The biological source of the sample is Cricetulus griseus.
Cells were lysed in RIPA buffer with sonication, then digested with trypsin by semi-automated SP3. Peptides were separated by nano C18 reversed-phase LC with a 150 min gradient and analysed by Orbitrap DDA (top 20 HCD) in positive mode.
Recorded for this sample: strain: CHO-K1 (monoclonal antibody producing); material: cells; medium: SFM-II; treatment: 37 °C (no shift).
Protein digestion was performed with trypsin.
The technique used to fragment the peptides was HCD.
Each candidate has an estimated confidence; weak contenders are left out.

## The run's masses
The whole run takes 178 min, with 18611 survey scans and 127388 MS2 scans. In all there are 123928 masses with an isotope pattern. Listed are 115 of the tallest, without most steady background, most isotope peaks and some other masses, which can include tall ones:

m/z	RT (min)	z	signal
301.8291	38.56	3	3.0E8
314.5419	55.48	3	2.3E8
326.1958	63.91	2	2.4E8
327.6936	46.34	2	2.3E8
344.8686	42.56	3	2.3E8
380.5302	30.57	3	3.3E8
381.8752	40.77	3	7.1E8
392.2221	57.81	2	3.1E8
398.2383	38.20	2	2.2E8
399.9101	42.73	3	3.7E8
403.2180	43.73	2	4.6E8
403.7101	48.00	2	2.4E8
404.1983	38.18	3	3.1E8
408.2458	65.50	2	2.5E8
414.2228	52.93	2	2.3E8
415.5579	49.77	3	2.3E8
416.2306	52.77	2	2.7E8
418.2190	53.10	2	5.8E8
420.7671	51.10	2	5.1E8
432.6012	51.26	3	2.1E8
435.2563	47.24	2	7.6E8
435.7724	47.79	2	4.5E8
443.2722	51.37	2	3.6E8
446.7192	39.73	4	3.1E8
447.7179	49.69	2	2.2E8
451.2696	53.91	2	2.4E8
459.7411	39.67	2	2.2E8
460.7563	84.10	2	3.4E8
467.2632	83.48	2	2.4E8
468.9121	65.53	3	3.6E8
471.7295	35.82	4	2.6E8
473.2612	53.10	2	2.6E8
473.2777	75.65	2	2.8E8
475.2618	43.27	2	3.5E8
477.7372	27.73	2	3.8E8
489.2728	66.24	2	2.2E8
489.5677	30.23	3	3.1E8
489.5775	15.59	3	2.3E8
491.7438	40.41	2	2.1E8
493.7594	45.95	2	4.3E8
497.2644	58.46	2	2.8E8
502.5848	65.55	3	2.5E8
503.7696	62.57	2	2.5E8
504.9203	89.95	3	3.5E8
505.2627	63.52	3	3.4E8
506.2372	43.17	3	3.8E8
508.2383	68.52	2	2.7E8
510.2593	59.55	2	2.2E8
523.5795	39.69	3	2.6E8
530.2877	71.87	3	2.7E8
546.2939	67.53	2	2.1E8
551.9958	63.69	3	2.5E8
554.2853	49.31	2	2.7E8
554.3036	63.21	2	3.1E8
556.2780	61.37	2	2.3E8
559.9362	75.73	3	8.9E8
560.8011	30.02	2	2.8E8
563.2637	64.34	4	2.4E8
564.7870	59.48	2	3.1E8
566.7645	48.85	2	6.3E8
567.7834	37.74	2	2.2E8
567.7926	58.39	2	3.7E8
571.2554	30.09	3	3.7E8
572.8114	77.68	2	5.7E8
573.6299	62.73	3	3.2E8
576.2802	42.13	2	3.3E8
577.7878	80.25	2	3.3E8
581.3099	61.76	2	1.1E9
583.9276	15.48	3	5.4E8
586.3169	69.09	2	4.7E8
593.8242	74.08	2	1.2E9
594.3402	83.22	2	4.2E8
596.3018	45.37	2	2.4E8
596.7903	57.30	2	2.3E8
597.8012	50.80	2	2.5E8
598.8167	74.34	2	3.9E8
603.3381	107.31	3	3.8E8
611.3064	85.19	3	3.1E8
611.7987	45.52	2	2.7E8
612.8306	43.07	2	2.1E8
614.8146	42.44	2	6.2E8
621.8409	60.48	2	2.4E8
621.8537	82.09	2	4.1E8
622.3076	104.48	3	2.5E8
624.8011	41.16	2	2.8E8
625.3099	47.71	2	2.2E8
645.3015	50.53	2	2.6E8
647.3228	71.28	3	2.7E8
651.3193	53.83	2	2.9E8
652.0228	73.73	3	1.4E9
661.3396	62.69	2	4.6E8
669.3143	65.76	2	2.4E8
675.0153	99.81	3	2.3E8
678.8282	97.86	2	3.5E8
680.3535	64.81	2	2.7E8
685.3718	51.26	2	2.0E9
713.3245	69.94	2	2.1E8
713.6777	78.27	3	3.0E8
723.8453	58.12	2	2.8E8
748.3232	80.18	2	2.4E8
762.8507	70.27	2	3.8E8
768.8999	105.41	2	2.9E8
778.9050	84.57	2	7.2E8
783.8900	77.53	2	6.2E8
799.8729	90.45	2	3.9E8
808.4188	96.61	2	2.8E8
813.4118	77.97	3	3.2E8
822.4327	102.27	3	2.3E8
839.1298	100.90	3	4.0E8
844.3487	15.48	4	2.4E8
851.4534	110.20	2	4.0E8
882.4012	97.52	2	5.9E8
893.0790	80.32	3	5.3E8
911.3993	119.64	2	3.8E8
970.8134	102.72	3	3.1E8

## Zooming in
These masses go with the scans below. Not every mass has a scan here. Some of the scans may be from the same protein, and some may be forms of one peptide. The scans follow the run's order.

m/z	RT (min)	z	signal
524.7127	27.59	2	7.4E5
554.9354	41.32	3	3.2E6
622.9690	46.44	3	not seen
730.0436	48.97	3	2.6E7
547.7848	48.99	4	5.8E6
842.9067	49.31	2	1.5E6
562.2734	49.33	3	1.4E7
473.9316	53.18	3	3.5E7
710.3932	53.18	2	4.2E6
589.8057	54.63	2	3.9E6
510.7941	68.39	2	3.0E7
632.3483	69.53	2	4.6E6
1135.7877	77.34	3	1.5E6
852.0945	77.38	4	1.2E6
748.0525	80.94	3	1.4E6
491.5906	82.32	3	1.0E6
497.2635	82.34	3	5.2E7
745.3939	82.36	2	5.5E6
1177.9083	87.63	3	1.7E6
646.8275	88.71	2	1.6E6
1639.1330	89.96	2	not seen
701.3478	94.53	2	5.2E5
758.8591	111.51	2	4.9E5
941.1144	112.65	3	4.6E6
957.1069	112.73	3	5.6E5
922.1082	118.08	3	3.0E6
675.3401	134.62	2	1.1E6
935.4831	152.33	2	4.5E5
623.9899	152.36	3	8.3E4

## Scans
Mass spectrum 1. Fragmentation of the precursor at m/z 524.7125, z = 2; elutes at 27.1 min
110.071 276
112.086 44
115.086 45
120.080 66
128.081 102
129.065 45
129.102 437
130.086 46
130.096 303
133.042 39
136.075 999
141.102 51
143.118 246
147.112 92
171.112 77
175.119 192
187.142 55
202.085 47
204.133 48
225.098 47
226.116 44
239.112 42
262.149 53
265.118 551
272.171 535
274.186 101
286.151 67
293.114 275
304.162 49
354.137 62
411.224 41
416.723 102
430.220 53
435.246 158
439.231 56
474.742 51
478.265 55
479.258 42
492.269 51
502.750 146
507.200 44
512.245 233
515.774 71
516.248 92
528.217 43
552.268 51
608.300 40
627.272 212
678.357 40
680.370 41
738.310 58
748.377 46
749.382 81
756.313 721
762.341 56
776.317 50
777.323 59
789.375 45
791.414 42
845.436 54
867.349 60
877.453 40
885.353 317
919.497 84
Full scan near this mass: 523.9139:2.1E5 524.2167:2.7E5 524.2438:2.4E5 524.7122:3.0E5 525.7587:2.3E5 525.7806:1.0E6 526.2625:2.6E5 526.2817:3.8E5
Labelled peaks: y1 +R 175.12 | y2 +S 262.15 | y4 +SY 512.25 | y5 +D 627.27 | y6 +E 756.31 | y7 +E 885.35 | b2 +YE 293.11 | y6-H2O 738.31 | y7-H2O 867.35 | a2 265.12 | Imm-R-NH3 112.09 | Imm-Y 136.08
Candidates, best first:
- YEEDSYSR, secure, 99%
Protein: Farnesyl pyrophosphate synthase (Fdps, A0A9J7HAE3)

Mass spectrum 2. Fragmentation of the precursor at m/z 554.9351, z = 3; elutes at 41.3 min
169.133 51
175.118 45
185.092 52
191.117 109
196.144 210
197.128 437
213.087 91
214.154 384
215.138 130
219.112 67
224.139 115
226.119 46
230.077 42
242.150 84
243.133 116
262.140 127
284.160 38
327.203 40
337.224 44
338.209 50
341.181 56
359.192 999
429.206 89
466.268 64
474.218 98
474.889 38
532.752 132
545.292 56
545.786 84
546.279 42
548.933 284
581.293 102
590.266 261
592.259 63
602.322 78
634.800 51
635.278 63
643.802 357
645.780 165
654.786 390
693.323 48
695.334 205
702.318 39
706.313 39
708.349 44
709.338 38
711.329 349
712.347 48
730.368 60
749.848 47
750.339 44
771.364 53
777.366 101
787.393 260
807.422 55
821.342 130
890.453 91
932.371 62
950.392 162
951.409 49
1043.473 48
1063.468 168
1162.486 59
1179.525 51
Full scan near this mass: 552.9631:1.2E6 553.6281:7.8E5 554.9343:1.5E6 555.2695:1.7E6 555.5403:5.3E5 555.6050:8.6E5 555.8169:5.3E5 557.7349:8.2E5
Labelled peaks: y2 +DK 262.14 | y3 +P 359.19 | y4 +D 474.22 | y6 +QK 730.37 | y7 +G 787.39 | y9++ +NY 532.75 | y10 +D 1179.53 | y10++ 590.27 | y11++ +E 654.79 | y12++ +L 711.33 | b2 +QI 242.15 | y3-H2O 341.18 | y11-H2O++ 645.78 | y12-H2O++ 702.32 | b2-H2O 224.14 | b3-H2O 337.22 | b3-NH3 338.21 | b4-H2O 466.27 | b5-H2O 581.29 | b6-H2O 695.33 | b9-H2O 1043.47 | b11-H2O++ 643.80 | b13-H2O++ 749.85 | b13-NH3++ 750.34 | a2 214.15 | parent-H2O+++ 548.93 | int(DP-CO) 185.09 | int(DP) 213.09 | int(LE-CO) 215.14 | int(DN) 230.08 | int(LE) 243.13 | int(GQKD) 429.21
Candidates, best first:
- QILEDNYGQKDPDK, secure, 99%
Protein: Farnesyl pyrophosphate synthase (Fdps, A0A9J7HAE3)

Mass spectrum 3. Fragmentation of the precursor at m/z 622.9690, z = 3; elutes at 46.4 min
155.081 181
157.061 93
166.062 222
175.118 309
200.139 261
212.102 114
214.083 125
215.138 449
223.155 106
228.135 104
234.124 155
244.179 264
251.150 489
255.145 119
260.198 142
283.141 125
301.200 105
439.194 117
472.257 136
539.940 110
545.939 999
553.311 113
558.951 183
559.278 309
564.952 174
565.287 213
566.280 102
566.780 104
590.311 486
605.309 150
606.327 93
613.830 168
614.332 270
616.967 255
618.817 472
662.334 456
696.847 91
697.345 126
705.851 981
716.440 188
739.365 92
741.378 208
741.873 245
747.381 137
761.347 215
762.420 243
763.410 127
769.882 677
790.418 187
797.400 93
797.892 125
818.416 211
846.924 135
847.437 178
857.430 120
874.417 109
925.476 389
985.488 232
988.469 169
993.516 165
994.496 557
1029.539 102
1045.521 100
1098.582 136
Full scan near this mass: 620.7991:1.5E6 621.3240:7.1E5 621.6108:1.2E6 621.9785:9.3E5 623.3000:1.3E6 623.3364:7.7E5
Labelled peaks: y1 +R 175.12 | y6 716.44 | y11++ 590.31 | y12++ +G 618.82 | y13++ +S 662.33 | y14++ +S 705.85 | y15++ +A 741.38 | y16++ +G 769.88 | y17++ +P 818.42 | y17+++ 545.94 | y18++ +G 846.92 | y18+++ 564.95 | y14-H2O++ 696.85 | y14-NH3++ 697.35 | b2-H2O 157.06 | b3-H2O 214.08 | b6-H2O 439.19 | parent-H2O+++ 616.97 | int(GPG) 212.10 | int(GPGA) 283.14 | y18+++ iso1 565.29
Candidates, best first:
- SSGPGASSGPGGDHSELIVR, secure, 99%
Protein: Elongation factor 1-delta (H671_2g6374, A0A061IHT6)

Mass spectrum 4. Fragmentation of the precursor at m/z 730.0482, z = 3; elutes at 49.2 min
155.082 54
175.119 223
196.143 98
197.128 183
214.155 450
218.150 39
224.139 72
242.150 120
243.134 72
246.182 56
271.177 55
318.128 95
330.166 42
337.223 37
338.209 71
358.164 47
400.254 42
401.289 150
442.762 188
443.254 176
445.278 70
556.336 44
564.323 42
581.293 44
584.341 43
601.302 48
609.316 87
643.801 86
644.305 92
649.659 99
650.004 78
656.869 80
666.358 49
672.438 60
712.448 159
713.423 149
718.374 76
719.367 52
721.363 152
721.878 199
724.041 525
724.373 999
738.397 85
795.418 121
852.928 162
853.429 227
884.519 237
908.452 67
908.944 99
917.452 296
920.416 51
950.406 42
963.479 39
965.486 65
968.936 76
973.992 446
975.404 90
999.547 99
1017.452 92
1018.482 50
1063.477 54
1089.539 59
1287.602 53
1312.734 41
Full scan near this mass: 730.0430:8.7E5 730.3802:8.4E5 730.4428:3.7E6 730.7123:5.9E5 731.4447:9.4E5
Against scan 2, the neutral mass is about 525.34 Da heavier. The peaks in common include scan 2's b2. Shifted by that mass, divided by the ion's charge: that scan's y3 to 884.52 (y8 here), y4 to 999.55 (y9 here), y7 to 1312.73 (y12 here), y9++ to 795.42 (y14++ here), y10++ to 852.93 (y15++ here).
Labelled peaks: y2 +VK 246.18 | y4 +AQ 445.28 | y6 +KV 672.44 | y8 +PD 884.52 | y8++ 442.76 | y9 +D 999.55 | y10++ +K 564.32 | y12 +GQ 1312.73 | y12++ 656.87 | y13++ +Y 738.40 | y14++ +N 795.42 | y15++ +D 852.93 | y16++ +E 917.45 | y17++ +L 973.99 | b2 +QI 242.15 | y16-H2O++ 908.45 | y16-NH3++ 908.94 | y17-NH3++ 965.49 | b2-H2O 224.14 | b3-H2O 337.22 | b3-NH3 338.21 | b5-H2O 581.29 | b11-NH3 1287.60 | b11-H2O++ 643.80 | b11-NH3++ 644.31 | b17-NH3++ 963.48 | a2 214.16 | parent-H2O+++ 724.04 | parent-NH3+++ 724.37 | int(LE) 243.13 | int(LED) 358.16 | y15++ iso1 853.43
Candidates, best first:
- QILEDNYGQKDPDKVAQVK, secure, 99%
Protein: Farnesyl pyrophosphate synthase (Fdps, A0A9J7HAE3)

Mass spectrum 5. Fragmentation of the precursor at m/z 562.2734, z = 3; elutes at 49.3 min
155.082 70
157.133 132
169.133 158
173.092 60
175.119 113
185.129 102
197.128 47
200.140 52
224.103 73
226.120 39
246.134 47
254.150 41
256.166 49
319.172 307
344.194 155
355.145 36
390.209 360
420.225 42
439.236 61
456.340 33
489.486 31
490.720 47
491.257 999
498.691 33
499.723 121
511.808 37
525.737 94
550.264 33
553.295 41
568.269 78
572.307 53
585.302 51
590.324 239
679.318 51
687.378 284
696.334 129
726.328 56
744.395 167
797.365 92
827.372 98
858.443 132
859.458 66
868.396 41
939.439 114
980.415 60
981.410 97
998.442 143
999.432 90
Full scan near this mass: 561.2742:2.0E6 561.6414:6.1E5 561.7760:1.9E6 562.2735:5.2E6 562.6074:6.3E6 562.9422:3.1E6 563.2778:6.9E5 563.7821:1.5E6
Labelled peaks: y1 +R 175.12 | y3 +GS 319.17 | y4 +A 390.21 | y5 +T 491.26 | y5++ 246.13 | y6 +V 590.32 | y7 +P 687.38 | y7++ 344.19 | y8 +G 744.40 | y9 +N 858.44 | b3 +KFY 439.24 | b5 +EQ 696.33 | b6 +M 827.37 | b8 +NG 998.44 | b8++ 499.72 | b4-H2O 550.26 | b8-NH3 981.41 | b8-H2O++ 490.72 | int(GP) 155.08 | int(PV-CO) 169.13 | int(TA) 173.09 | int(PV) 197.13 | int(GPV) 254.15
Candidates, best first:
- KFYEQMNGPVTAGSR, secure, 99%
Protein: Elongation factor 1-delta (H671_2g6374, A0A061IHT6)

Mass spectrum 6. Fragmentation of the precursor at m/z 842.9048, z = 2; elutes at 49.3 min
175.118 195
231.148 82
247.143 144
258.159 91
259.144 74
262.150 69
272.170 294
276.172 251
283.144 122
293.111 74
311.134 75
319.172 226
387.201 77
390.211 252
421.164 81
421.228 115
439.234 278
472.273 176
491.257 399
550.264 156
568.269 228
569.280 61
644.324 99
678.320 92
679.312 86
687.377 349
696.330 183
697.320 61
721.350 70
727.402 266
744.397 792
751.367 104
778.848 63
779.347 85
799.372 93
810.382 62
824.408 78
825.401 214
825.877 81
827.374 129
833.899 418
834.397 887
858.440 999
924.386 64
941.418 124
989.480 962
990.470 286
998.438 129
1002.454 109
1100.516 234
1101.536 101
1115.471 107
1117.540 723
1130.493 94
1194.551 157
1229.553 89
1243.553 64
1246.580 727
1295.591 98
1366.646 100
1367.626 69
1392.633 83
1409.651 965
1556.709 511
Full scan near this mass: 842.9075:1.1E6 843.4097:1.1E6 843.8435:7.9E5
The same neutral mass as scan 5, in a different charge state and at about the same time. Recurring here: that scan's b8, y1, y3, y4, y5, y7, y8 and y9.
Labelled peaks: y1 +R 175.12 | y2 +S 262.15 | y3 +G 319.17 | y4 +A 390.21 | y5 +T 491.26 | y7 +PV 687.38 | y8 +G 744.40 | y9 +N 858.44 | y10 +M 989.48 | y11 +Q 1117.54 | y12 +E 1246.58 | y13 +Y 1409.65 | y14 +F 1556.71 | b2 +KF 276.17 | b3 +Y 439.23 | b4 +E 568.27 | b5 +Q 696.33 | b6 +M 827.37 | b7 +N 941.42 | b8 +G 998.44 | b10 +PV 1194.55 | b12 +TA 1366.65 | y11-NH3 1100.52 | y12-NH3 1229.55 | b2-H2O 258.16 | b2-NH3 259.14 | b4-H2O 550.26 | b5-H2O 678.32 | b5-NH3 679.31 | b7-NH3 924.39 | parent-H2O++ 833.90 | parent-NH3++ 834.40 | int(YE) 293.11
Candidates, best first:
- KFYEQMNGPVTAGSR, secure, 99%
Protein: Elongation factor 1-delta (H671_2g6374, A0A061IHT6)

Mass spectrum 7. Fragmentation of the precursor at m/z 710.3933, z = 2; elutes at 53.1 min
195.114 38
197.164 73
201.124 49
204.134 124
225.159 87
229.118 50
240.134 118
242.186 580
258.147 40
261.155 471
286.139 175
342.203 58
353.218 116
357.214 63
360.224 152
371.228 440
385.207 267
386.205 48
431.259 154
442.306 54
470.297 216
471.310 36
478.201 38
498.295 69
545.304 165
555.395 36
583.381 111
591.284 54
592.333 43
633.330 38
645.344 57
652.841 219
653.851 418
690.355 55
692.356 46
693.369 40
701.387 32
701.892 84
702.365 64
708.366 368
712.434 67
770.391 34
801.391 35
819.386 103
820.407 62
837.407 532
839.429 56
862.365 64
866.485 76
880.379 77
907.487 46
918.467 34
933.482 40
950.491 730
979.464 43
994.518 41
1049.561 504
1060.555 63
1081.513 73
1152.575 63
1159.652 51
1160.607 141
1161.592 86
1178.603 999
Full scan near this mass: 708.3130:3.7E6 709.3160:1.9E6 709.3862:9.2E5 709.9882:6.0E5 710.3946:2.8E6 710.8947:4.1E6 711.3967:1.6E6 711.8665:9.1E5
Labelled peaks: y2 +GK 204.13 | y3 +G 261.16 | y4 +V 360.22 | y5 +A 431.26 | y6 +N 545.30 | y7 +Y 708.37 | y8 +E 837.41 | y9 +L 950.49 | y10 +V 1049.56 | y11 +E 1178.60 | y12++ +K 653.85 | b2 +LK 242.19 | b3 +E 371.23 | b4 +V 470.30 | b5 +L 583.38 | y12-NH3++ 645.34 | b2-NH3 225.16 | b3-H2O 353.22 | parent-H2O++ 701.39 | int(EV-CO) 201.12 | int(EV) 229.12 | int(KE-H2O) 240.13 | int(KE) 258.15 | int(EVL) 342.20 | int(KEV) 357.21
Candidates, best first:
- LKEVLEYNAVGGK, secure, 99%
Protein: Farnesyl pyrophosphate synthase (Fdps, A0A9J7HAE3)

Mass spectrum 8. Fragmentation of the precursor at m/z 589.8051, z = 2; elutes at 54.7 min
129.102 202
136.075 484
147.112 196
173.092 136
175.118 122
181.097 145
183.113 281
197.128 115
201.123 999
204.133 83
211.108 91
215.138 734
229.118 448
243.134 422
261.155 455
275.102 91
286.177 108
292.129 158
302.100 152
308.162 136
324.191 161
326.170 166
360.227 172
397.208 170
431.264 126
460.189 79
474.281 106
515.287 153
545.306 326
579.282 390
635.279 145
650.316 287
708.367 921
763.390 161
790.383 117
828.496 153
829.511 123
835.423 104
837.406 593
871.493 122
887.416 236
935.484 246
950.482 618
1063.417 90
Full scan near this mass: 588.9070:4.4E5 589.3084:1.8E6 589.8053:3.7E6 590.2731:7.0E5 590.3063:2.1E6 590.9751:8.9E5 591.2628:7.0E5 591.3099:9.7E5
Compared with scan 7, the neutral mass is about 241.18 Da lighter. Recurring here: that scan's y2, y3, y4, y5, y6, y7, y8 and y9. Shifted by that mass: that scan's b4 to 229.12 (b2 here).
Labelled peaks: y1 +K 147.11 | y2 +G 204.13 | y3 +G 261.16 | y4 +V 360.23 | y5 +A 431.26 | y6 +N 545.31 | y7 +Y 708.37 | y8 +E 837.41 | y9 +L 950.48 | b2 +EV 229.12 | y1-H2O 129.10 | b2-H2O 211.11 | b3-H2O 324.19 | a2 201.12 | int(LE-CO) 215.14 | int(LE) 243.13 | Imm-Y 136.08
Candidates, best first:
- EVLEYNAVGGK, secure, 99%
Protein: Farnesyl pyrophosphate synthase (Fdps, A0A9J7HAE3)

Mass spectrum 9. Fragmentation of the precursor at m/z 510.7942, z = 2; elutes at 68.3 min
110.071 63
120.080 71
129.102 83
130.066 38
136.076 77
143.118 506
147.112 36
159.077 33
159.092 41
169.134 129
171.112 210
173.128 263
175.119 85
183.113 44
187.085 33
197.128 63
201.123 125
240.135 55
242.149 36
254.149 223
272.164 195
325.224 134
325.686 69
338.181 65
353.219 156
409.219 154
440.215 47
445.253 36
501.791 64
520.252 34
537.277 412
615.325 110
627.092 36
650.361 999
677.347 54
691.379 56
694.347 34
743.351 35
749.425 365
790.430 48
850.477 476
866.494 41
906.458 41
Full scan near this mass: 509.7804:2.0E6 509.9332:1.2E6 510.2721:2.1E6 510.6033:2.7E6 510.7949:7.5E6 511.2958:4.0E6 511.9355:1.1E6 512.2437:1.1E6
Labelled peaks: y1 +R 175.12 | y2 +Y 338.18 | y3 +A 409.22 | y4 +Q 537.28 | y5 +L 650.36 | y5++ 325.69 | y6 +V 749.43 | y7 +T 850.48 | b2 +GL 171.11 | b3 +T 272.16 | y4-NH3 520.25 | b3-H2O 254.15 | b4-H2O 353.22 | a2 143.12 | parent-H2O++ 501.79 | int(TV-CO) 173.13 | int(TV-H2O) 183.11 | int(TV) 201.12 | int(LQ) 242.15 | Imm-Y 136.08
Candidates, best first:
- GLTVLQAYR, secure, 99%
Protein: Farnesyl pyrophosphate synthase (Fdps, A0A9J7HAE3)

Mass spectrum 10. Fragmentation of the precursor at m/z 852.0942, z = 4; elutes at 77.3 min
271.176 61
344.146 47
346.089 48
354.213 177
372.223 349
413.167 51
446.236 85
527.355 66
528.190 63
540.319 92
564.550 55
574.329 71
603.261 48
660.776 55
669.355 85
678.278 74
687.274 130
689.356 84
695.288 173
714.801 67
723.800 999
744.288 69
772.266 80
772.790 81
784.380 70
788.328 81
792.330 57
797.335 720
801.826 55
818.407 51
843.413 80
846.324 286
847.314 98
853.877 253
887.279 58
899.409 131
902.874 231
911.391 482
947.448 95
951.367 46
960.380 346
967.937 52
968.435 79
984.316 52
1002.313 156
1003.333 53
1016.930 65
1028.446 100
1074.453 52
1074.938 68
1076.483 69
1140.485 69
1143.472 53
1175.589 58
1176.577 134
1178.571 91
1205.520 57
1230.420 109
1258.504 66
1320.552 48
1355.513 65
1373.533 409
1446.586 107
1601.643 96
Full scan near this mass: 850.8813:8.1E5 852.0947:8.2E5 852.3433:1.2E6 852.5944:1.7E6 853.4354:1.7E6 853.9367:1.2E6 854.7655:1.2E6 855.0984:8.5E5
Labelled peaks: y4 446.24 | y5 +K 574.33 | y6 +D 689.36 | y7 +E 818.41 | y8 +E 947.45 | y9 +E 1076.48 | y10 +E 1205.52 | y10++ 603.26 | y11 +D 1320.55 | y11++ 660.78 | y12++ +S(+79.97) 744.29 | y13++ +G 772.79 | y14++ +F 846.32 | y14+++ 564.55 | y15++ +L 902.87 | y16++ +D 960.38 | y17++ +I 1016.93 | y17+++ 678.28 | b3 +KAA 271.18 | b4 +T 372.22 | b6 +PA 540.32 | b7 +E 669.36 | b8 +D 784.38 | b9 +D 899.41 | b10 +E 1028.45 | b11 +D 1143.47 | b12 +D 1258.50 | b13 +D 1373.53 | b13++ 687.27 | b15 +ID 1601.64 | y12-H3PO4++ 695.29 | y13-H3PO4 1446.59 | y13-H3PO4++ 723.80 | y14-H3PO4++ 797.34 | y15-H3PO4++ 853.88 | y16-H3PO4++ 911.39 | y16-H2O++ 951.37 | y17-H3PO4++ 967.94 | y20-H3PO4++ 1140.49 | b4-H2O 354.21 | b13-H2O 1355.51 | b15-H2O++ 792.33 | int(DDI) 344.15 | int(DDD) 346.09 | int(PAED) 413.17 | int(PAEDD) 528.19 | y17-H3PO4++ iso1 968.44
Candidates, best first:
- KAATPAEDDEDDDIDLFGS(+79.97)DEEEEDKEAAR, secure, 99%
Protein: Elongation factor 1-delta (H671_2g6374, A0A061IHT6)

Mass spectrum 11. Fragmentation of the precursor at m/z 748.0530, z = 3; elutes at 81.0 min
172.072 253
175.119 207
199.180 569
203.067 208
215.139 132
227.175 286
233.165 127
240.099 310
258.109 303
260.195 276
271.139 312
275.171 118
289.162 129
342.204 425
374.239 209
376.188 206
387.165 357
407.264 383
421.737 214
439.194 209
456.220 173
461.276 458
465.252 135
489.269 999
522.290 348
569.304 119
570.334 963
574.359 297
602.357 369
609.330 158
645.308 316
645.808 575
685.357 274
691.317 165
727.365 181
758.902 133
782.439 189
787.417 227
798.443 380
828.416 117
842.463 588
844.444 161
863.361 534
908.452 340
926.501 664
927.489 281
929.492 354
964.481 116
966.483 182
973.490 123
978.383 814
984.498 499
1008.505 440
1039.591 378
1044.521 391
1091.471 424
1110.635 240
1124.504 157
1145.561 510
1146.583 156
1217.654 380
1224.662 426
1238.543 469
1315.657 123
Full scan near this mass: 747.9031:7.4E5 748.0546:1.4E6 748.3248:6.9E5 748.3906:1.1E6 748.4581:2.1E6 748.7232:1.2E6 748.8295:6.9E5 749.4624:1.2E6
Labelled peaks: y2 +QK 275.17 | y3 +V 374.24 | y7 842.46 | y7++ 421.74 | y8 +S 929.49 | y8++ 465.25 | y9 +D 1044.52 | y10 +T 1145.56 | y12 +GI 1315.66 | b2 +SD 203.07 | b7 727.37 | b8 +T 828.42 | b9 +V 927.49 | b10 +G 984.50 | b10-H2O 966.48
Candidates, best first:
- SDPDKLATVGITDSPEEIVQK, secure, 99%
Protein: Tryptophan--tRNA ligase, mitochondrial (Wars2, G3I6D0)

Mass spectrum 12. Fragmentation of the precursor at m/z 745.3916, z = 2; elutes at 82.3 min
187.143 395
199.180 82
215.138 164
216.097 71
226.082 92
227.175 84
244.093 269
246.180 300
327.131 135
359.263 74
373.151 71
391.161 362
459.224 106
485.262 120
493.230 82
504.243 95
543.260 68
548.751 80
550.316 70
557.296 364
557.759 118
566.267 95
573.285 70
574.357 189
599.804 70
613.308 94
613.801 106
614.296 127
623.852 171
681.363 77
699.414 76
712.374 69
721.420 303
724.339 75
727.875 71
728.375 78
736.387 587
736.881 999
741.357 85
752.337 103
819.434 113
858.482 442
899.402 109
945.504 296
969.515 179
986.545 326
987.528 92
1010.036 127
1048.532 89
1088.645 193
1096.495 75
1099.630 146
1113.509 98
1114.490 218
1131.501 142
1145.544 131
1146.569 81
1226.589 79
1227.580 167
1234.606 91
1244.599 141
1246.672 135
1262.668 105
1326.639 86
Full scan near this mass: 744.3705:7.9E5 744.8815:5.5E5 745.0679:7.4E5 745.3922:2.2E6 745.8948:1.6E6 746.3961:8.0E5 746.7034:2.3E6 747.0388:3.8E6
Labelled peaks: y2 +VK 246.18 | y3 +I 359.26 | y5 +SQ 574.36 | y6 +F 721.42 | y7 +H 858.48 | y8 +Q 986.55 | y9 +I 1099.63 | y9++ 550.32 | y10 +F 1246.67 | y10++ 623.85 | y11++ +D 681.36 | b2 +QD 244.09 | b3 +F 391.16 | b4 +I 504.24 | b9 1131.50 | b9++ 566.27 | b10 +I 1244.60 | y8-NH3 969.52 | y8-NH3++ 485.26 | b2-H2O 226.08 | b3-H2O 373.15 | b5-H2O 614.30 | b6-NH3 752.34 | b7-NH3 899.40 | b8-H2O++ 493.23 | b9-H2O 1113.51 | b9-NH3 1114.49 | b9-NH3++ 557.76 | b10-H2O 1226.59 | b10-NH3 1227.58 | b10-H2O++ 613.80 | b11-NH3 1326.64 | a2 216.10 | parent-H2O++ 736.39 | parent-NH3++ 736.88
Candidates, best first:
- QDFIQHFSQIVK, secure, 99%
Protein: Farnesyl pyrophosphate synthase (Fdps, A0A9J7HAE3)

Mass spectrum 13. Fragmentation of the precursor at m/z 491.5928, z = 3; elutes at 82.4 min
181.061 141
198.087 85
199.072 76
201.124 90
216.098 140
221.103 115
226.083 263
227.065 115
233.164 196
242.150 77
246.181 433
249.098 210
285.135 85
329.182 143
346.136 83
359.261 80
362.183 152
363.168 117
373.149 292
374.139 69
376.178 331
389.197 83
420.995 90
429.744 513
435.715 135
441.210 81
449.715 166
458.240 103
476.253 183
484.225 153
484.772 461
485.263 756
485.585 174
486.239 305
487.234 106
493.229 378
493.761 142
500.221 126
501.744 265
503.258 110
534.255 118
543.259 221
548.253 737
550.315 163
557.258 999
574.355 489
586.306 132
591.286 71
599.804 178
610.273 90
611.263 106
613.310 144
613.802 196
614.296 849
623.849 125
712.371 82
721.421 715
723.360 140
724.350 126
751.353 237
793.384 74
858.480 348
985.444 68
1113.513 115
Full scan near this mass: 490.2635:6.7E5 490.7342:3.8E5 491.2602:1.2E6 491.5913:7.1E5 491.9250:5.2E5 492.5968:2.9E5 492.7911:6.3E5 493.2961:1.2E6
Against scan 12, this peptide measures about 17.01 Da lighter. Shared peaks include that scan's y2, y3, y5, y6, y7, y9++ and y10++.
Labelled peaks: y2 +VK 246.18 | y3 +I 359.26 | y5 +SQ 574.36 | y6 +F 721.42 | y7 +H 858.48 | y7++ 429.74 | y9++ +IQ 550.32 | y10++ +F 623.85 | b2 +(-17.03)-QD 227.07 | b10++ 614.30 | y8-H2O++ 484.77 | y8-NH3++ 485.26 | a2 199.07 | a3 346.14 | parent-H2O+++ 485.59 | int(SQI) 329.18 | int(FSQ) 363.17 | int(FSQI) 476.25 | int(QHFS) 500.22
Candidates, best first:
- (-17.03)-QDFIQHFSQIVK, probable, 90%
Protein: Farnesyl pyrophosphate synthase (Fdps, A0A9J7HAE3)

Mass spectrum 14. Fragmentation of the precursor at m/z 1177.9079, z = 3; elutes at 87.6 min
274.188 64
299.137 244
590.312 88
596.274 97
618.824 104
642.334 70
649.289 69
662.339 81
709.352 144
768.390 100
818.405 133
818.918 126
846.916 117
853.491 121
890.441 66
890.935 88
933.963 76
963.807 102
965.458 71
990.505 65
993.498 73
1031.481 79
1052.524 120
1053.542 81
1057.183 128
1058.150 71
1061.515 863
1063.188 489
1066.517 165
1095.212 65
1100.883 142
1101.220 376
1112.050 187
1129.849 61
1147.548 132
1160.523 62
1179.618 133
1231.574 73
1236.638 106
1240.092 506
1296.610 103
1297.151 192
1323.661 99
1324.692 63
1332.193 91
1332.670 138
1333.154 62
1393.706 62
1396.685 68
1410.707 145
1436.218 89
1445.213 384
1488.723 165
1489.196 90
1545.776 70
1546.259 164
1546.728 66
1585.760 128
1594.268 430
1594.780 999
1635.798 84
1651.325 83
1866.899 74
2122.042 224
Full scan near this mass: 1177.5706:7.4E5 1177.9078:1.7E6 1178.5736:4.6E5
Labelled peaks: y2 +VR 274.19 | y7 853.49 | y11 1179.62 | y11++ 590.31 | y12 +G 1236.64 | y12++ 618.82 | y13 +S 1323.66 | y13++ 662.34 | y14 +S 1410.71 | y17 +PGA 1635.80 | y17++ 818.41 | y18++ +G 846.92 | y19++ +S 890.44 | y20 +S 1866.90 | y20++ 933.96 | y23 +PGT 2122.04 | y23++ 1061.52 | y24++ +T 1112.05 | y25++ +A 1147.55 | y27++ +GQ 1240.09 | y30++ +EAL 1396.69 | y31++ +P 1445.21 | y32++ +S 1488.72 | y34++ +PN 1594.27 | y34+++ 1063.19 | y35+++ +L 1100.88 | b6 642.33 | y27-NH3++ 1231.57 | y31-H2O++ 1436.22 | y34-NH3++ 1585.76 | b16-H2O 1545.78 | int(PNS) 299.14 | y19++ iso1 890.94 | y35+++ iso1 1101.22 | y34++ iso1 1594.78
Candidates, best first:
- VMLPNSPEALGQATPGTSSGPGASSGPGGDHSELIVR via the M+1 peak, probable, 85%
Protein: Elongation factor 1-delta (H671_2g6374, A0A061IHT6)

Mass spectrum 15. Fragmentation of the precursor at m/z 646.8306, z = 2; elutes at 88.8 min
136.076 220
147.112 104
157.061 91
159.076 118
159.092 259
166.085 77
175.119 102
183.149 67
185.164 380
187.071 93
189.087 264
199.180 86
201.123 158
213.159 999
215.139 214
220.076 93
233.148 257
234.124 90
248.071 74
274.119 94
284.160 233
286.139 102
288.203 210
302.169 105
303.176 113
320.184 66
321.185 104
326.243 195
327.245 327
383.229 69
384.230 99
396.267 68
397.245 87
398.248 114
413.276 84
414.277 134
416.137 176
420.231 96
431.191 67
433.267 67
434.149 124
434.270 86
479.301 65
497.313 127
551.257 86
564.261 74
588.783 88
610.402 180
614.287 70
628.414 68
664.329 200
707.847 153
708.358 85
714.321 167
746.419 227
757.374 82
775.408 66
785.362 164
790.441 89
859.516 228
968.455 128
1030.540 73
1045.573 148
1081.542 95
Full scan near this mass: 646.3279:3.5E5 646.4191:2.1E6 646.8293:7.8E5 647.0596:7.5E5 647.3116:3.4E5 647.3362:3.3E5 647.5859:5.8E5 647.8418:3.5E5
Labelled peaks: y1 +K 147.11 | y3 +C(+57.02)L 420.23 | y6 +VVQ 746.42 | y7 +L 859.52 | y8 +W 1045.57 | b2 +C(+57.02)S 248.07 | b3 +W 434.15 | b3-H2O 416.14 | a2 220.08 | Imm-W 159.09
Candidates, best first:
- C(+57.02)SWLVVQC(+57.02)LK, probable, 90%
Protein: Farnesyl pyrophosphate synthase (Fdps, A0A9J7HAE3)
Looks chimeric with: AHDGGIYAISWSPDSTHLLSASGDK [z=4] - b6 551.26 | y6 564.26 | b7 714.32 | b8 785.36

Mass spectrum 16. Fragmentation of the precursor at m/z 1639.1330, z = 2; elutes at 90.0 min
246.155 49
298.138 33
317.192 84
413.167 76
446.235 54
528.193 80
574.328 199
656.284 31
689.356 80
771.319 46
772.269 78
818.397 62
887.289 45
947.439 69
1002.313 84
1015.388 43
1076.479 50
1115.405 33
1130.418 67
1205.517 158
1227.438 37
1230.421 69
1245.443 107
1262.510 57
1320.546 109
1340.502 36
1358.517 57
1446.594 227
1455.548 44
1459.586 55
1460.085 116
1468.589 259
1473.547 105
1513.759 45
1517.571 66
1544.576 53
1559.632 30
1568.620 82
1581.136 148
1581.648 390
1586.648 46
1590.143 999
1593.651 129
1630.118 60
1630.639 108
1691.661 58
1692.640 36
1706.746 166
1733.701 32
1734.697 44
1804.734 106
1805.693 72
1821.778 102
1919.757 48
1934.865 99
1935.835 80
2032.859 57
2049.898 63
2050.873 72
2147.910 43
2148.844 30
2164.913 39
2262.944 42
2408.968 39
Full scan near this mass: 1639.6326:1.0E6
Compared with scan 10, this peptide measures about 128.10 Da lighter. Shared peaks include that scan's y4, y5, y6, y7, y8, y9, y10 and y11. Shifted by that mass: scan 10's b8 to 656.28 (b7 here), b9 to 771.32 (b8 here), b11 to 1015.39 (b10 here), b12 to 1130.42 (b11 here), b13 to 1245.44 (b12 here).
Labelled peaks: y2 +AR 246.16 | y3 +A 317.19 | y4 +E 446.24 | y5 +K 574.33 | y6 +D 689.36 | y7 +E 818.40 | y8 +E 947.44 | y9 +E 1076.48 | y10 +E 1205.52 | y11 +D 1320.55 | y13 +GS(+79.97) 1544.58 | y14 +F 1691.66 | y15 +L 1804.73 | y16 +D 1919.76 | y17 +I 2032.86 | y26++ 1517.57 | b7 656.28 | b8 +D 771.32 | b10 +ED 1015.39 | b11 +D 1130.42 | b12 +D 1245.44 | b13 +I 1358.52 | b14 +D 1473.55 | b15 +L 1586.65 | b16 +F 1733.70 | y13-H3PO4 1446.59 | y14-H3PO4 1593.65 | y15-H3PO4 1706.75 | y16-H3PO4 1821.78 | y17-H3PO4 1934.87 | y18-H3PO4 2049.90 | y19-H3PO4 2164.91 | y21-H3PO4 2408.97 | y22-H3PO4++ 1262.51 | y26-H3PO4++ 1468.59 | b12-H2O 1227.44 | b13-H2O 1340.50 | b14-H2O 1455.55 | b15-H2O 1568.62 | parent-H3PO4++ 1590.14 | parent-H2O++ 1630.12 | parent-NH3++ 1630.64 | int(PAE) 298.14 | int(PAED) 413.17 | int(PAEDD) 528.19 | b16 iso1 1734.70
Candidates, best first:
- AATPAEDDEDDDIDLFGS(+79.97)DEEEEDKEAAR, secure, 98%
Protein: Elongation factor 1-delta (H671_2g6374, A0A061IHT6)

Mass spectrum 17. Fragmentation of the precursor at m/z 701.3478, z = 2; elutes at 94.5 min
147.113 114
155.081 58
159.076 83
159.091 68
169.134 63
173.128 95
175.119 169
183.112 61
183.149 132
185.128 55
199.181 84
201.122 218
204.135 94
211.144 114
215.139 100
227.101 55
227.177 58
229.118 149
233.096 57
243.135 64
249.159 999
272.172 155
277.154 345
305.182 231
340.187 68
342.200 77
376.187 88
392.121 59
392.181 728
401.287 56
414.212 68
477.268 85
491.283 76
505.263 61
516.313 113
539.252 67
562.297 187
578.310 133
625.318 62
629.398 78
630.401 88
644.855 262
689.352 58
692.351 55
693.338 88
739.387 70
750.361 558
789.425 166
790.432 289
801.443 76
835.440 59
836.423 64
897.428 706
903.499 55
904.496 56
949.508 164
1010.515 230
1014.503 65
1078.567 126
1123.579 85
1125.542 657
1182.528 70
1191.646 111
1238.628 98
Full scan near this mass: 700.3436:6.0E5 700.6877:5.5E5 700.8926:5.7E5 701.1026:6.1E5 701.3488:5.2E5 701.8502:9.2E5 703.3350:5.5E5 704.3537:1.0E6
Labelled peaks: y1 +K 147.11 | y2 +G 204.14 | y3 +T 305.18 | y5 +SV 491.28 | y6 +S 578.31 | y7 +D 693.34 | y8 +G 750.36 | y9 +F 897.43 | y10 +L 1010.52 | y11 +D 1125.54 | y12 +L 1238.63 | b2 +YL 277.15 | b3 +D 392.18 | b4 +L 505.26 | a2 249.16 | a4 477.27 | parent-H2O++ 692.35 | int(TG) 159.08 | int(VT-CO) 173.13 | int(VT-H2O) 183.11 | int(VT) 201.12 | int(LD) 229.12 | int(LDL) 342.20 | int(DLF) 376.19
Candidates, best first:
- YLDLFGDSSVTGK, secure, 99%
Protein: Farnesyl pyrophosphate synthase (Fdps, A0A9J7HAE3)

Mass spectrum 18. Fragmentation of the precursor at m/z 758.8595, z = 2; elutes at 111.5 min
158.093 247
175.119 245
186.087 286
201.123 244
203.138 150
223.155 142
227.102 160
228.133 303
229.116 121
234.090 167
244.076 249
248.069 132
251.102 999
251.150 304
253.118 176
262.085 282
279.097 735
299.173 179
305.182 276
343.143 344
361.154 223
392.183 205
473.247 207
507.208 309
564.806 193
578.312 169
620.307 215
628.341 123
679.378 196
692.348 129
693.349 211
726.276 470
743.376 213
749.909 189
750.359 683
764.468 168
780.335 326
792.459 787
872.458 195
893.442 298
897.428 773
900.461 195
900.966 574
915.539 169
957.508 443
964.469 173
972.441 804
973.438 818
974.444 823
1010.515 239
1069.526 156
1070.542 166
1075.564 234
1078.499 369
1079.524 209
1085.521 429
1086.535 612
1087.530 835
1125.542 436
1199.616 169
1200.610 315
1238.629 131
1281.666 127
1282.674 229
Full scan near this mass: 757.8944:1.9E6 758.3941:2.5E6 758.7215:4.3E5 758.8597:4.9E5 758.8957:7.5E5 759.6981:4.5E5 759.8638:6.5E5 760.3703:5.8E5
Relative to scan 17, this peptide measures about 115.02 Da heavier. Recurring here: scan 17's y3, y6, y7, y8, y9, y10, y11 and y12. Shifted by that mass: scan 17's b2 to 392.18 (b3 here), b3 to 507.21 (b4 here).
Labelled peaks: y3 +TGK 305.18 | y6 +SSV 578.31 | y7 +D 693.35 | y8 +G 750.36 | y9 +F 897.43 | y10 +L 1010.52 | y11 +D 1125.54 | y12 +L 1238.63 | b2 +DY 279.10 | b3 +L 392.18 | b4 +D 507.21 | y13-H2O++ 692.35 | a2 251.10
Candidates, best first:
- DYLDLFGDSSVTGK, secure, 99%
Protein: Farnesyl pyrophosphate synthase (Fdps, A0A9J7HAE3)

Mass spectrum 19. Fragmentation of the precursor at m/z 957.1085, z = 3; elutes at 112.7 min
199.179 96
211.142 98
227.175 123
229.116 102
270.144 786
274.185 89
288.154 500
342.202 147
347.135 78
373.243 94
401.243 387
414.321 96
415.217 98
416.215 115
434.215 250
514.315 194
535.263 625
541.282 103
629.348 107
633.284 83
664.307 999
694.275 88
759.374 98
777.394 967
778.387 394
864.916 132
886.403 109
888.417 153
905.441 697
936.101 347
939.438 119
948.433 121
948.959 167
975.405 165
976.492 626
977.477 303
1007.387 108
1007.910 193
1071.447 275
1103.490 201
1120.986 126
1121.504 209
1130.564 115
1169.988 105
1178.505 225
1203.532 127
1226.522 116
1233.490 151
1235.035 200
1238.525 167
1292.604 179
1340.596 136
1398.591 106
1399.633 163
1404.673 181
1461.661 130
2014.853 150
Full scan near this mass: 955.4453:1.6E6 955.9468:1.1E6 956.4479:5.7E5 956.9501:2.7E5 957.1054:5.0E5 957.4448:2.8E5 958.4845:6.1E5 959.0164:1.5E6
Labelled peaks: y2 +VR 274.19 | y3 +C(+57.02) 434.22 | y4 +T 535.26 | y5 +E 664.31 | y6 +L 777.39 | y7 +Q 905.44 | y8 +A 976.49 | y17++ 1071.45 | y18++ +V 1120.99 | y19++ +D 1178.51 | y20++ +L 1235.04 | b3 +SSI 288.15 | b4 +L 401.24 | b5 +L 514.32 | b6 +D 629.35 | y6-H2O 759.37 | y7-NH3 888.42 | y19-NH3++ 1169.99 | y20-NH3++ 1226.52 | b3-H2O 270.14 | b15-H2O++ 864.92 | a4 373.24 | int(IL-CO) 199.18 | int(IL) 227.18 | int(LD) 229.12 | int(LLD) 342.20 | int(M(+15.99)AQ) 347.14
Candidates, best first:
- SSILLDVKPW(+31.99)DDETDM(+15.99)AQLETC(+57.02)VR, favoured, 80%
Protein: Elongation factor 1-delta (H671_2g6374, A0A061IHT6), if the peptide is right

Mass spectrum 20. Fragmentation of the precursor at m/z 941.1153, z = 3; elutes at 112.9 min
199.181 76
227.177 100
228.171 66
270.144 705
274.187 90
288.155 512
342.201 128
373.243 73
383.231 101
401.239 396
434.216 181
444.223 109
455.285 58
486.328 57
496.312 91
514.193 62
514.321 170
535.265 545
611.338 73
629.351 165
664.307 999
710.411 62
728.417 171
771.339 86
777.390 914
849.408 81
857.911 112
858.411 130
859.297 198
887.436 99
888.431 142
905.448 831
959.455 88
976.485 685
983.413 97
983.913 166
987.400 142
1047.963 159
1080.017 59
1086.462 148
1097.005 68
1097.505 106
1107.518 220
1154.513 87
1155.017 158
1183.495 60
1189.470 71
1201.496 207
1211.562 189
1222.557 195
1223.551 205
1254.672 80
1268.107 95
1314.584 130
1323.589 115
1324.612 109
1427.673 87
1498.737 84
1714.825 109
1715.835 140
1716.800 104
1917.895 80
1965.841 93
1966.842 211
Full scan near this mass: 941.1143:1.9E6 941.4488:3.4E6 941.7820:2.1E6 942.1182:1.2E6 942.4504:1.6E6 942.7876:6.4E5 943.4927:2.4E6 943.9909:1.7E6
Labelled peaks: y2 +VR 274.19 | y3 +C(+57.02) 434.22 | y4 +T 535.27 | y5 +E 664.31 | y6 +L 777.39 | y7 +Q 905.45 | y8 +A 976.49 | y9 +M 1107.52 | y10 +D 1222.56 | y11 +T 1323.59 | y16 1965.84 | y16++ 983.41 | y18++ +VK 1097.01 | y19++ +D 1154.51 | b3 +SSI 288.16 | b4 +L 401.24 | b5 +L 514.32 | b6 +D 629.35 | b7 +V 728.42 | b11 1254.67 | b13 +DE 1498.74 | b15 +TD 1714.83 | b15++ 857.91 | y7-H2O 887.44 | y7-NH3 888.43 | y7-H2O++ 444.22 | y8-NH3 959.46 | b3-H2O 270.14 | b4-H2O 383.23 | b5-H2O 496.31 | b6-H2O 611.34 | b7-H2O 710.41 | a4 373.24 | a5 486.33 | int(VK) 228.17 | int(LLD) 342.20 | int(ILLD) 455.29 | int(PWDD) 514.19 | b15++ iso1 858.41 | y16++ iso1 983.91 | y18++ iso1 1097.51 | y19++ iso1 1155.02 | y10 iso1 1223.55 | b15 iso1 1715.84 | y16 iso1 1966.84
Candidates, best first:
- SSILLDVKPWDDETDMAQLETC(+57.02)VR, secure, 99%
Protein: Elongation factor 1-delta (H671_2g6374, A0A061IHT6)

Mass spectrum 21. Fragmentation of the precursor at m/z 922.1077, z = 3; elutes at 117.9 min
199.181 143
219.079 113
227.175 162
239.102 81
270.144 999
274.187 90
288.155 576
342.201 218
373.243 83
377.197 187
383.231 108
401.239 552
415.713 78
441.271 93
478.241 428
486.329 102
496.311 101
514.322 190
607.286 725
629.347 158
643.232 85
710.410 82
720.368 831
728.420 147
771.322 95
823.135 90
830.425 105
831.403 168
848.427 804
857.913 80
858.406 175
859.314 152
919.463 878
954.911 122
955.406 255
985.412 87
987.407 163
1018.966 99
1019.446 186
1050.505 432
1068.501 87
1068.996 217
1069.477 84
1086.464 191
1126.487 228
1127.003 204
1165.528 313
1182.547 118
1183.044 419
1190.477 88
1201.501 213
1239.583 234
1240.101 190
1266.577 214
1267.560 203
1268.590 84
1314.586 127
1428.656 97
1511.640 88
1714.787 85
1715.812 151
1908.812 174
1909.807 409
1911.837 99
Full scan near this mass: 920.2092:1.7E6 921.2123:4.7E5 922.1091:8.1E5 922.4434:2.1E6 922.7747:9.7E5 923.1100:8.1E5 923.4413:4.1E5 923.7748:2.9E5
Compared with scan 20, the neutral mass is about 57.02 Da lighter. Shared peaks include that scan's b3, b4, b5, b6, b7, b15++ and y2. Shifted by that mass: that scan's y3 to 377.20, y4 to 478.24, y5 to 607.29, y6 to 720.37, y7 to 848.43.
Labelled peaks: y2 +VR 274.19 | y3 +C 377.20 | y4 +T 478.24 | y5 +E 607.29 | y6 +L 720.37 | y7 +Q 848.43 | y8 +A 919.46 | y9 +M 1050.51 | y10 +D 1165.53 | y11 +T 1266.58 | y16 1908.81 | y16++ 954.91 | y17++ +K 1018.97 | y18++ +V 1068.50 | y20++ +LD 1182.55 | b3 +SSI 288.16 | b4 +L 401.24 | b5 +L 514.32 | b6 +D 629.35 | b7 +V 728.42 | b15 1714.79 | b15++ 857.91 | y7-H2O 830.43 | y7-NH3 831.40 | y7-H2O++ 415.71 | b3-H2O 270.14 | b4-H2O 383.23 | b5-H2O 496.31 | b7-H2O 710.41 | a4 373.24 | a5 486.33 | int(IL-CO) 199.18 | int(IL) 227.18 | int(LLD) 342.20 | int(LLDV) 441.27 | int(PWDDE) 643.23 | y16++ iso1 955.41 | y18++ iso1 1069.00
Candidates, best first:
- SSILLDVKPWDDETDMAQLETCVR, secure, 99%
Protein: Elongation factor 1-delta (H671_2g6374, A0A061IHT6)

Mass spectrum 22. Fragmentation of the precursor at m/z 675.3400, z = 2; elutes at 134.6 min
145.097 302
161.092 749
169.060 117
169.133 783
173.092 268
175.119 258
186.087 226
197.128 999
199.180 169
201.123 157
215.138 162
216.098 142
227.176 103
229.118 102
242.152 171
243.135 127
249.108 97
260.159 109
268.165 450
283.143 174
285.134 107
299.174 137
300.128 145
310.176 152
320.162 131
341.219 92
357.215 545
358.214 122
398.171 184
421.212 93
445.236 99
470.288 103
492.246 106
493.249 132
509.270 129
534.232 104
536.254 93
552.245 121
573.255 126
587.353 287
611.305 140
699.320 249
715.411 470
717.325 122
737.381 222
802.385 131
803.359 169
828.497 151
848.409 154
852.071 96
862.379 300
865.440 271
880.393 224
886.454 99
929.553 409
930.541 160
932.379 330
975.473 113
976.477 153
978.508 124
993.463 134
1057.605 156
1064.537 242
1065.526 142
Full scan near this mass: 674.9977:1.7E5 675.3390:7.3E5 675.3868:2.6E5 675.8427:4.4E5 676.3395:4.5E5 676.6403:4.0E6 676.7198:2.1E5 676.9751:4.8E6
Labelled peaks: y2 +AA 161.09 | y3 +V 260.16 | y4 +P 357.22 | y5 +L 470.29 | b2 +TA 173.09 | b3 +F 320.16 | b6 +YSF 717.33 | b7 +Y 880.39 | b8 +L 993.46 | y3-H2O 242.15 | b5-H2O 552.25 | b6-H2O 699.32 | b7-H2O 862.38 | b8-H2O 975.47 | a2 145.10 | int(PVA) 268.17 | int(FYS) 398.17
Candidates, best first:
- TAFYSFYLPVAA, secure, 99%
Protein: Farnesyl pyrophosphate synthase (Fdps, A0A9J7HAE3)

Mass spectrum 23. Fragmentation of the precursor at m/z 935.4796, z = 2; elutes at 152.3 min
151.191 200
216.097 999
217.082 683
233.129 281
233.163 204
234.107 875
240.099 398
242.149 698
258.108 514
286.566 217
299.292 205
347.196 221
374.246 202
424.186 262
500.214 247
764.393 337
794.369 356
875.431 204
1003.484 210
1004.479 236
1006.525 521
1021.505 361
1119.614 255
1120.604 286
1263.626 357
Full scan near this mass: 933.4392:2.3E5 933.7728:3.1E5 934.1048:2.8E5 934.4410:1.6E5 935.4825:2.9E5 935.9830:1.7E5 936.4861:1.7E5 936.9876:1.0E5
Labelled peaks: y2 +QS 234.11 | y3 +L 347.20 | b2 +EQ 258.11 | b6 794.37 | b8 +NL 1021.51 | b10 +LE 1263.63 | y2-H2O 216.10 | y2-NH3 217.08 | b2-H2O 240.10 | b4-H2O 500.21 | b8-H2O 1003.48 | b8-NH3 1004.48 | int(LQ) 242.15 | int(LFL) 374.25 | int(PYY) 424.19 | int(PYYLNL) 764.39
Candidates, best first:
- EQPYYLNLLELFLQS, probable, 90%
Protein: Farnesyl pyrophosphate synthase (Fdps, A0A9J7HAE3)

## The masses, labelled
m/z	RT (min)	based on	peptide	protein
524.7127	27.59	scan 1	YEEDSYSR	Fdps
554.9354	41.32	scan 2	QILEDNYGQKDPDK	Fdps
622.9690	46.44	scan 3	SSGPGASSGPGGDHSELIVR	Elongation factor 1-delta (A0A061IHT6)
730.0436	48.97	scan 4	QILEDNYGQKDPDKVAQVK	Fdps
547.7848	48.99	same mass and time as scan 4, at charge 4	QILEDNYGQKDPDKVAQVK	Fdps
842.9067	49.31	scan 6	KFYEQMNGPVTAGSR	Elongation factor 1-delta (A0A061IHT6)
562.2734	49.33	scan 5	KFYEQMNGPVTAGSR	Elongation factor 1-delta (A0A061IHT6)
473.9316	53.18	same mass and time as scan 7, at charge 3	LKEVLEYNAVGGK	Fdps
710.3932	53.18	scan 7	LKEVLEYNAVGGK	Fdps
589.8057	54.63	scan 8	EVLEYNAVGGK	Fdps
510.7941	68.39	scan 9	GLTVLQAYR	Fdps
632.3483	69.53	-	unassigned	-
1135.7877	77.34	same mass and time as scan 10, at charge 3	KAATPAEDDEDDDIDLFGS(+79.97)DEEEEDKEAAR	Elongation factor 1-delta (A0A061IHT6)
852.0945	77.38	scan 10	KAATPAEDDEDDDIDLFGS(+79.97)DEEEEDKEAAR	Elongation factor 1-delta (A0A061IHT6)
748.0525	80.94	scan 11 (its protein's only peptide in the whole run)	SDPDKLATVGITDSPEEIVQK	Wars2 (rests on one peptide)
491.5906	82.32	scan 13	(-17.03)-QDFIQHFSQIVK	Fdps
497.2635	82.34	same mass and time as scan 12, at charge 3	QDFIQHFSQIVK	Fdps
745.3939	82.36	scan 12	QDFIQHFSQIVK	Fdps
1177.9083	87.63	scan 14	VMLPNSPEALGQATPGTSSGPGASSGPGGDHSELIVR via the M+1 peak	Elongation factor 1-delta (A0A061IHT6)
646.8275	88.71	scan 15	C(+57.02)SWLVVQC(+57.02)LK	Fdps
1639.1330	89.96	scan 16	AATPAEDDEDDDIDLFGS(+79.97)DEEEEDKEAAR	Elongation factor 1-delta (A0A061IHT6)
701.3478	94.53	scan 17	YLDLFGDSSVTGK	Fdps
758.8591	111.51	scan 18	DYLDLFGDSSVTGK	Fdps
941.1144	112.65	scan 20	SSILLDVKPWDDETDMAQLETC(+57.02)VR	Elongation factor 1-delta (A0A061IHT6)
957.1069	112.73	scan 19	SSILLDVKPW(+31.99)DDETDM(+15.99)AQLETC(+57.02)VR (uncertain)	Elongation factor 1-delta (A0A061IHT6), if the peptide is right
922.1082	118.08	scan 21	SSILLDVKPWDDETDMAQLETCVR	Elongation factor 1-delta (A0A061IHT6)
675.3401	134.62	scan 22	TAFYSFYLPVAA	Fdps
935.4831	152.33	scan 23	EQPYYLNLLELFLQS	Fdps
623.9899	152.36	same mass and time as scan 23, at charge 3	EQPYYLNLLELFLQS	Fdps

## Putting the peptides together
- Scans 1, 2, 4, 7, 8, 9, 12, 13, 15, 17, 18, 22 and 23: 12 peptides of Farnesyl pyrophosphate synthase (Fdps, A0A9J7HAE3). These scans cover residues 82-93, 112-124, 128-136, 216-230, 268-279, 311-324, 334-343, 351-369 and 384-391 of its 420 residues.
- Scans 3, 5, 6, 10, 14, 16, 20 and 21: 6 peptides of Elongation factor 1-delta (H671_2g6374, A0A061IHT6). These scans cover residues 494-508, 536-572, 633-662 and 685-708 of its 770 residues. Scan 19 may belong here too.